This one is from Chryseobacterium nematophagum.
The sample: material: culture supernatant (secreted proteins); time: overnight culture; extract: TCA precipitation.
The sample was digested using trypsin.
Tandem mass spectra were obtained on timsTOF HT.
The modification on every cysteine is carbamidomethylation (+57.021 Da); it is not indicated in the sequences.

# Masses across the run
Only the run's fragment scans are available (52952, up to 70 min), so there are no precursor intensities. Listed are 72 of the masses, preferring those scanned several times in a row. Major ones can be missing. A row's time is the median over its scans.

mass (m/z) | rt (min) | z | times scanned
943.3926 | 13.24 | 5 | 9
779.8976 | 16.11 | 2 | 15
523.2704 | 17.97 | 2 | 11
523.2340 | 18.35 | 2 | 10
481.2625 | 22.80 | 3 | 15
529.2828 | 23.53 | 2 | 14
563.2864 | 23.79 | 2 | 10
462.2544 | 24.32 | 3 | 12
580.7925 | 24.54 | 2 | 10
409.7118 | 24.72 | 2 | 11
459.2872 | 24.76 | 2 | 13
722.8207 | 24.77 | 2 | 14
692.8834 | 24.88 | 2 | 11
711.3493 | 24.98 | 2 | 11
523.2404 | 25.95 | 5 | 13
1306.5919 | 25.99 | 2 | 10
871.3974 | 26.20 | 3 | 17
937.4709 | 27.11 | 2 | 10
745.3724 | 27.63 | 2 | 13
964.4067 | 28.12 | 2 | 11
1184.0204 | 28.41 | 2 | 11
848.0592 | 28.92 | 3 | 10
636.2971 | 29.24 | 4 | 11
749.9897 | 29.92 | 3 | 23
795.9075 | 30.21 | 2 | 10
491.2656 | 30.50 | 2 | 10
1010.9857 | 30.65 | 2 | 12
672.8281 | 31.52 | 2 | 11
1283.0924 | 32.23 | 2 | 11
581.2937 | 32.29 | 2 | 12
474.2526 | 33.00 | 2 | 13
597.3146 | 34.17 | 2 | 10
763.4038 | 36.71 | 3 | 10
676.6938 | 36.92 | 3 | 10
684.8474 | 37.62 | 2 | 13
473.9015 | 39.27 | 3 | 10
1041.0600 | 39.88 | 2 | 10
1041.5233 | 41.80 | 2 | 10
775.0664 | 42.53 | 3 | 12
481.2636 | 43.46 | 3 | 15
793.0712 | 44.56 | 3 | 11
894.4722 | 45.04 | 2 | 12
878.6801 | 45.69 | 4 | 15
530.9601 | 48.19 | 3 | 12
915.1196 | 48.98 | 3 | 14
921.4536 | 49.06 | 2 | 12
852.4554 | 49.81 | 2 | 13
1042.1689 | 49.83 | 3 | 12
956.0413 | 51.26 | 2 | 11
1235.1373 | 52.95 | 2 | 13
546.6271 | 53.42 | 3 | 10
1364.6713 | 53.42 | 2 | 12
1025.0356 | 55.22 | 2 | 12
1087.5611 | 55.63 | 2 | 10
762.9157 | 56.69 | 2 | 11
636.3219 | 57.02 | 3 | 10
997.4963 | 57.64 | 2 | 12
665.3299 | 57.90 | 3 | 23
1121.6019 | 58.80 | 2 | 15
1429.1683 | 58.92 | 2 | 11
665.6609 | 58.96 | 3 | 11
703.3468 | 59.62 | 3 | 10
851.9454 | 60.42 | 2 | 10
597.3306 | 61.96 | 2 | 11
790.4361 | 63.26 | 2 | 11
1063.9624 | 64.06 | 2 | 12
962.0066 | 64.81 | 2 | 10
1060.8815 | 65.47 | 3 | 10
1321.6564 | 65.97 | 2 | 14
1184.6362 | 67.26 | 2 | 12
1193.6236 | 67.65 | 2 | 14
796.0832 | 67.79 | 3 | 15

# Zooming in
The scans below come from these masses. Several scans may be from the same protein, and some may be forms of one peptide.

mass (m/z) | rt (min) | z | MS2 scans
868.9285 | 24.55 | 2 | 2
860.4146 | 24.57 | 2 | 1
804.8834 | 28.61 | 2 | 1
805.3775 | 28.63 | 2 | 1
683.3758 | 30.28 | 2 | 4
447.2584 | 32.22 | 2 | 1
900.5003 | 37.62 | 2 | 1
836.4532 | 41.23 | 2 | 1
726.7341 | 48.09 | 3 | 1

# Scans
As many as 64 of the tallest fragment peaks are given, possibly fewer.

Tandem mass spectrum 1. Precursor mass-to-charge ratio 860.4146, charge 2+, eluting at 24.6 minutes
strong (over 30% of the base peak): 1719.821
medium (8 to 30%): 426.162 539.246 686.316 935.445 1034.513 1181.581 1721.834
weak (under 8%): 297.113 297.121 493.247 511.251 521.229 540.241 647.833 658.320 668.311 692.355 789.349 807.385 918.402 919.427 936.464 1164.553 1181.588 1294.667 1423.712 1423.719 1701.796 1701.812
Proposed sequence: (pyro)-QGQEIFVQDNESSKK - 99%
From: N-acetylmuramoyl-L-alanine amidase (D1632_06280, A0A3M7LB26)
Peaks accounted for:
| m/z | ion |
|---|---|
| 692.355 | y6 |
| 807.385 | y7 |
| 935.445 | y8 |
| 1034.513 | y9 |
| 1181.581 | y10 |
| 1294.667 | y11 |
| 647.833 | y11^2 |
| 1423.712 | y12 |
| 297.121 | b3 |
| 426.162 | b4 |
| 539.246 | b5 |
| 686.316 | b6 |
| 1164.553 | y10-17 |
| 668.311 | b6-18 |
| 511.251 | a5 |
| 658.320 | a6 |
| 1719.821 | p |

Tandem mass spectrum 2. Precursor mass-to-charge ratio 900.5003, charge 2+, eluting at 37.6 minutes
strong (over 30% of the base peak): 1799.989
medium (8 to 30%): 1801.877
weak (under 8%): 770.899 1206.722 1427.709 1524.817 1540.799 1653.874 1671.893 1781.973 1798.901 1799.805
Proposed sequence: KFGTCPITTGNLHILK - 90%
From: N-acetylmuramoyl-L-alanine amidase (D1632_06280, A0A3M7LB26)
Peaks accounted for:
| m/z | ion |
|---|---|
| 1206.722 | y11 |
| 1524.817 | y14 |
| 1671.893 | y15 |
| 1427.709 | b13 |
| 1540.799 | b14 |
| 770.899 | b14^2 |
| 1653.874 | b15 |
| 1799.989 | p |

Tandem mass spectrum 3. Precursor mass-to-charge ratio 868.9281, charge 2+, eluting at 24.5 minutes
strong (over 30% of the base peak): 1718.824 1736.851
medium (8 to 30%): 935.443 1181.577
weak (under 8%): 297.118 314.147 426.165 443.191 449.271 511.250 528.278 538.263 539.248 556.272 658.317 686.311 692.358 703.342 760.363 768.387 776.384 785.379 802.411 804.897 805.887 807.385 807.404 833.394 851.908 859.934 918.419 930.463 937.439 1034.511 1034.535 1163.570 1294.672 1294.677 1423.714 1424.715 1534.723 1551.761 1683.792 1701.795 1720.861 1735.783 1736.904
Against scan 1, the neutral mass is about 17.03 Da heavier. The peaks in common include that scan's y6, y7, y8, y9, y10, y11 and y12. Moved by the same mass: that scan's b3 to 314.147, b4 to 443.191, b5 to 556.272, b6 to 703.342.
Proposed sequence: QGQEIFVQDNESSKK - 99%
From: N-acetylmuramoyl-L-alanine amidase (D1632_06280, A0A3M7LB26)
Peaks accounted for:
| m/z | ion |
|---|---|
| 449.271 | y4 |
| 692.358 | y6 |
| 807.385 | y7 |
| 935.443 | y8 |
| 1034.511 | y9 |
| 1181.577 | y10 |
| 1294.672 | y11 |
| 1423.714 | y12 |
| 1551.761 | y13 |
| 776.384 | y13^2 |
| 804.897 | y14^2 |
| 314.147 | b3 |
| 443.191 | b4 |
| 556.272 | b5 |
| 703.342 | b6 |
| 802.411 | b7 |
| 930.463 | b8 |
| 918.419 | y8-17 |
| 1163.570 | y10-18 |
| 1534.723 | y13-17 |
| 297.118 | b3-17 |
| 426.165 | b4-17 |
| 538.263 | b5-18 |
| 539.248 | b5-17 |
| 686.311 | b6-17 |
| 785.379 | b7-17 |
| 528.278 | a5 |
| 1736.851 | p |
| 1424.715 | y12 isotope |

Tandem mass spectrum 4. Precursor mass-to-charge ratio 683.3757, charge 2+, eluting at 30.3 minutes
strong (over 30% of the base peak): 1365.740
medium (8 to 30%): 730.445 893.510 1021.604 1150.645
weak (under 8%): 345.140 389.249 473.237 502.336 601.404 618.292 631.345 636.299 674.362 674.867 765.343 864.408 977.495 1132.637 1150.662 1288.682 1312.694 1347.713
Proposed sequence: SQEKYEVLLTR - 50%; alternatively SQEKYEVILTR - 50%
Mass alone cannot separate the I and L versions.
From: N-acetylmuramoyl-L-alanine amidase (D1632_06280, A0A3M7LB26)
Peaks accounted for (top candidate):
| m/z | ion |
|---|---|
| 389.249 | y3 |
| 502.336 | y4 |
| 601.404 | y5 |
| 730.445 | y6 |
| 893.510 | y7 |
| 1021.604 | y8 |
| 1150.645 | y9 |
| 345.140 | b3 |
| 473.237 | b4 |
| 636.299 | b5 |
| 765.343 | b6 |
| 864.408 | b7 |
| 977.495 | b8 |
| 1132.637 | y9-18 |
| 631.345 | y10-17^2 |
| 618.292 | b5-18 |
| 674.362 | p-18^2 |
| 1365.740 | p |
| 674.867 | p-18^2 isotope |

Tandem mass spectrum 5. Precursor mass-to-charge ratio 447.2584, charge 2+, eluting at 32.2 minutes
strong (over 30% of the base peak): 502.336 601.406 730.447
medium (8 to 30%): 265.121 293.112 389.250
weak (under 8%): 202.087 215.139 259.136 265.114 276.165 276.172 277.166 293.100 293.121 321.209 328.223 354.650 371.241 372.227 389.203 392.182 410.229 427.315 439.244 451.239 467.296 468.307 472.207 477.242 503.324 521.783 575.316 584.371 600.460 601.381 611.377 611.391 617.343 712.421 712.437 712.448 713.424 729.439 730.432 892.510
Proposed sequence: YEVLLTR - 50%; alternatively YEVILTR - 50%
Mass alone cannot separate the I and L versions.
From: N-acetylmuramoyl-L-alanine amidase (D1632_06280, A0A3M7LB26)
Peaks accounted for (top candidate):
| m/z | ion |
|---|---|
| 276.165 | y2 |
| 389.250 | y3 |
| 502.336 | y4 |
| 601.406 | y5 |
| 730.447 | y6 |
| 293.112 | b2 |
| 392.182 | b3 |
| 259.136 | y2-17 |
| 371.241 | y3-18 |
| 372.227 | y3-17 |
| 584.371 | y5-17 |
| 712.437 | y6-18 |
| 713.424 | y6-17 |
| 265.121 | a2 |
| 215.139 | int(LT) |
| 328.223 | int(LLT) |

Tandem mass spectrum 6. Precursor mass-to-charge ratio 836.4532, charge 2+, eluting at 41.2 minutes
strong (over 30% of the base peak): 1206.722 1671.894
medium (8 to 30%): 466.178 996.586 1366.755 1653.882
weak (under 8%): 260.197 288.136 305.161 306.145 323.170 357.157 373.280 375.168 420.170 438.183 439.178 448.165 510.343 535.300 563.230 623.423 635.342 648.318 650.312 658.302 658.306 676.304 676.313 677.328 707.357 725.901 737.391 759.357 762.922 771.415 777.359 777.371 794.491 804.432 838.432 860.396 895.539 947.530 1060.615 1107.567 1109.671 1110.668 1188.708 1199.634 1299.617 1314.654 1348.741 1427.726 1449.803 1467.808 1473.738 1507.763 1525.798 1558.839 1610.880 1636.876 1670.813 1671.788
Compared with scan 2, the neutral mass is about 128.09 Da lighter. Shared peaks include scan 2's y11. Shifted by that mass: scan 2's b13 to 1299.617 (b12 here), b15 to 1525.798 (b14 here).
Proposed sequence: FGTCPITTGNLHILK - 99%
From: N-acetylmuramoyl-L-alanine amidase (D1632_06280, A0A3M7LB26)
Peaks accounted for:
| m/z | ion |
|---|---|
| 260.197 | y2 |
| 373.280 | y3 |
| 510.343 | y4 |
| 623.423 | y5 |
| 794.491 | y7 |
| 895.539 | y8 |
| 996.586 | y9 |
| 1109.671 | y10 |
| 1206.722 | y11 |
| 1366.755 | y12 |
| 1467.808 | y13 |
| 762.922 | y14^2 |
| 306.145 | b3 |
| 466.178 | b4 |
| 563.230 | b5 |
| 676.313 | b6 |
| 777.359 | b7 |
| 1299.617 | b12 |
| 650.312 | b12^2 |
| 1525.798 | b14 |
| 1188.708 | y11-18 |
| 1348.741 | y12-18 |
| 1449.803 | y13-18 |
| 288.136 | b3-18 |
| 448.165 | b4-18 |
| 658.302 | b6-18 |
| 759.357 | b7-18 |
| 860.396 | b8-18 |
| 1507.763 | b14-18 |
| 438.183 | a4 |
| 648.318 | a6 |
| 1671.894 | p |
| 1110.668 | y10 isotope |

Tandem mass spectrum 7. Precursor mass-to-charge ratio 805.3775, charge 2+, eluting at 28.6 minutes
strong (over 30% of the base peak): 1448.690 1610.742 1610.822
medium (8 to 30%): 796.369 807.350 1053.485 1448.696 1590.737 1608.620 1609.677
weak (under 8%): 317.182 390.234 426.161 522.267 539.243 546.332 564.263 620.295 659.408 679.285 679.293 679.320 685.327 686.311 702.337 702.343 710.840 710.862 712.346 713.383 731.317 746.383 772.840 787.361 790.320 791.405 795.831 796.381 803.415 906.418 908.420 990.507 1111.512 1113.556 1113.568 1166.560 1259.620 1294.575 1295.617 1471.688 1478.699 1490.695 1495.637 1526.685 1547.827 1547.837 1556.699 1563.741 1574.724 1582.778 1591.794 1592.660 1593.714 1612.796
Proposed sequence: QGQEIFVQDNESSK selected as M+1 - 90%; alternatively Q(deam)GQEIFVQDNESSK - 5%
Deamidation and a 13C precursor both add about 1 Da.
From: N-acetylmuramoyl-L-alanine amidase (D1632_06280, A0A3M7LB26)
Peaks accounted for (top candidate):
| m/z | ion |
|---|---|
| 564.263 | y5 |
| 679.293 | y6 |
| 807.350 | y7 |
| 906.418 | y8 |
| 1053.485 | y9 |
| 1166.560 | y10 |
| 1295.617 | y11 |
| 712.346 | y12^2 |
| 790.320 | y7-17 |
| 426.161 | b4-17 |
| 539.243 | b5-17 |
| 685.327 | b6-18 |
| 686.311 | b6-17 |
| 796.369 | p-17^2 |

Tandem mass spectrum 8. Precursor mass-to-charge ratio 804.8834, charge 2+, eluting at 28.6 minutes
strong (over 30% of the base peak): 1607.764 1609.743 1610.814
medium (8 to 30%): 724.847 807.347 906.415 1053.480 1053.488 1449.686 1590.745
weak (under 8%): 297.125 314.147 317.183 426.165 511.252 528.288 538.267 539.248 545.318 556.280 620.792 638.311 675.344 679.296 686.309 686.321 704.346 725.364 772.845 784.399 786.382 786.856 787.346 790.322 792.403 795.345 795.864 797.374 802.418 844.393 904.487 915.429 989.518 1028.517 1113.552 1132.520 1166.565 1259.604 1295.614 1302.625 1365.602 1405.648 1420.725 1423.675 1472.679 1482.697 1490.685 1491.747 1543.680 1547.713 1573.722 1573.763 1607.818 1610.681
Compared with scan 3, this peptide measures about 128.09 Da lighter. Recurring here: scan 3's b3, b5 and b7. Moved by the same mass: that scan's y7 to 679.296 (y6 here), y8 to 807.347 (y7 here), y9 to 906.415 (y8 here), y10 to 1053.488 (y9 here), y11 to 1166.565 (y10 here).
Proposed sequence: QGQEIFVQDNESSK - 99%
From: N-acetylmuramoyl-L-alanine amidase (D1632_06280, A0A3M7LB26)
Peaks accounted for:
| m/z | ion |
|---|---|
| 679.296 | y6 |
| 807.347 | y7 |
| 906.415 | y8 |
| 1053.488 | y9 |
| 1166.565 | y10 |
| 1295.614 | y11 |
| 1423.675 | y12 |
| 314.147 | b3 |
| 556.280 | b5 |
| 802.418 | b7 |
| 790.322 | y7-17 |
| 1405.648 | y12-18 |
| 297.125 | b3-17 |
| 426.165 | b4-17 |
| 538.267 | b5-18 |
| 539.248 | b5-17 |
| 686.309 | b6-17 |
| 784.399 | b7-18 |
| 795.864 | p-18^2 |

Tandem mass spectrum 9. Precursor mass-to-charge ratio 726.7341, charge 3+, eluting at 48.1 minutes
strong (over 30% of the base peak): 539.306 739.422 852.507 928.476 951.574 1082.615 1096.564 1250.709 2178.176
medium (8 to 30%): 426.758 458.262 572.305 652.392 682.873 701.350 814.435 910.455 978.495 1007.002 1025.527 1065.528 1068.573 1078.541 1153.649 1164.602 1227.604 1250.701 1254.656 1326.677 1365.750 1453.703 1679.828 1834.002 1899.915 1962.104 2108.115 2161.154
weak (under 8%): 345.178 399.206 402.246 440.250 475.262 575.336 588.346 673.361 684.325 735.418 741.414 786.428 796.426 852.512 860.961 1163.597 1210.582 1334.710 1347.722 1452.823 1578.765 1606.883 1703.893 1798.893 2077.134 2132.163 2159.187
Proposed sequence: TDKINELNPAMVISLHINR - 99%
From: N-acetylmuramoyl-L-alanine amidase (D1632_06280, A0A3M7LB26)
Peaks accounted for:
| m/z | ion |
|---|---|
| 402.246 | y3 |
| 539.306 | y4 |
| 652.392 | y5 |
| 739.422 | y6 |
| 852.507 | y7 |
| 426.758 | y7^2 |
| 951.574 | y8 |
| 1082.615 | y9 |
| 1153.649 | y10 |
| 1250.701 | y11 |
| 682.873 | y12^2 |
| 1606.883 | y14 |
| 860.961 | y15^2 |
| 1834.002 | y16 |
| 1962.104 | y17 |
| 2077.134 | y18 |
| 345.178 | b3 |
| 458.262 | b4 |
| 572.305 | b5 |
| 701.350 | b6 |
| 814.435 | b7 |
| 928.476 | b8 |
| 1025.527 | b9 |
| 1096.564 | b10 |
| 1227.604 | b11 |
| 1326.677 | b12 |
| 1347.722 | y12-17 |
| 1703.893 | y15-17 |
| 440.250 | b4-18 |
| 684.325 | b6-17 |
| 796.426 | b7-18 |
| 399.206 | b7-17^2 |
| 910.455 | b8-18 |
| 1210.582 | b11-17 |
| 1068.573 | a10 |
| 2178.176 | p |

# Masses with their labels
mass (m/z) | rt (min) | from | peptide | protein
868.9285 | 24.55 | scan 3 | QGQEIFVQDNESSKK | N-acetylmuramoyl-L-alanine amidase (A0A3M7LB26)
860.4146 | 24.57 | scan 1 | (pyro)-QGQEIFVQDNESSKK | N-acetylmuramoyl-L-alanine amidase (A0A3M7LB26)
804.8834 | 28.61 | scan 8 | QGQEIFVQDNESSK | N-acetylmuramoyl-L-alanine amidase (A0A3M7LB26)
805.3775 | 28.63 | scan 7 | QGQEIFVQDNESSK selected as M+1 | N-acetylmuramoyl-L-alanine amidase (A0A3M7LB26)
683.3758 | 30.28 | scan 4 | SQEKYEVLLTR (I or L uncertain) | N-acetylmuramoyl-L-alanine amidase (A0A3M7LB26)
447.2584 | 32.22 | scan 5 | YEVLLTR (I or L uncertain) | N-acetylmuramoyl-L-alanine amidase (A0A3M7LB26)
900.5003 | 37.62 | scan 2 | KFGTCPITTGNLHILK | N-acetylmuramoyl-L-alanine amidase (A0A3M7LB26)
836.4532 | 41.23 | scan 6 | FGTCPITTGNLHILK | N-acetylmuramoyl-L-alanine amidase (A0A3M7LB26)
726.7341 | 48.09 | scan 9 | TDKINELNPAMVISLHINR | N-acetylmuramoyl-L-alanine amidase (A0A3M7LB26)

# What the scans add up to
- Scans 1, 2, 3, 4, 5, 6, 7, 8 and 9: 7 peptides of N-acetylmuramoyl-L-alanine amidase (D1632_06280, A0A3M7LB26). These scans cover residues 64-74, 86-104, 113-127 and 135-150 of its 193 residues.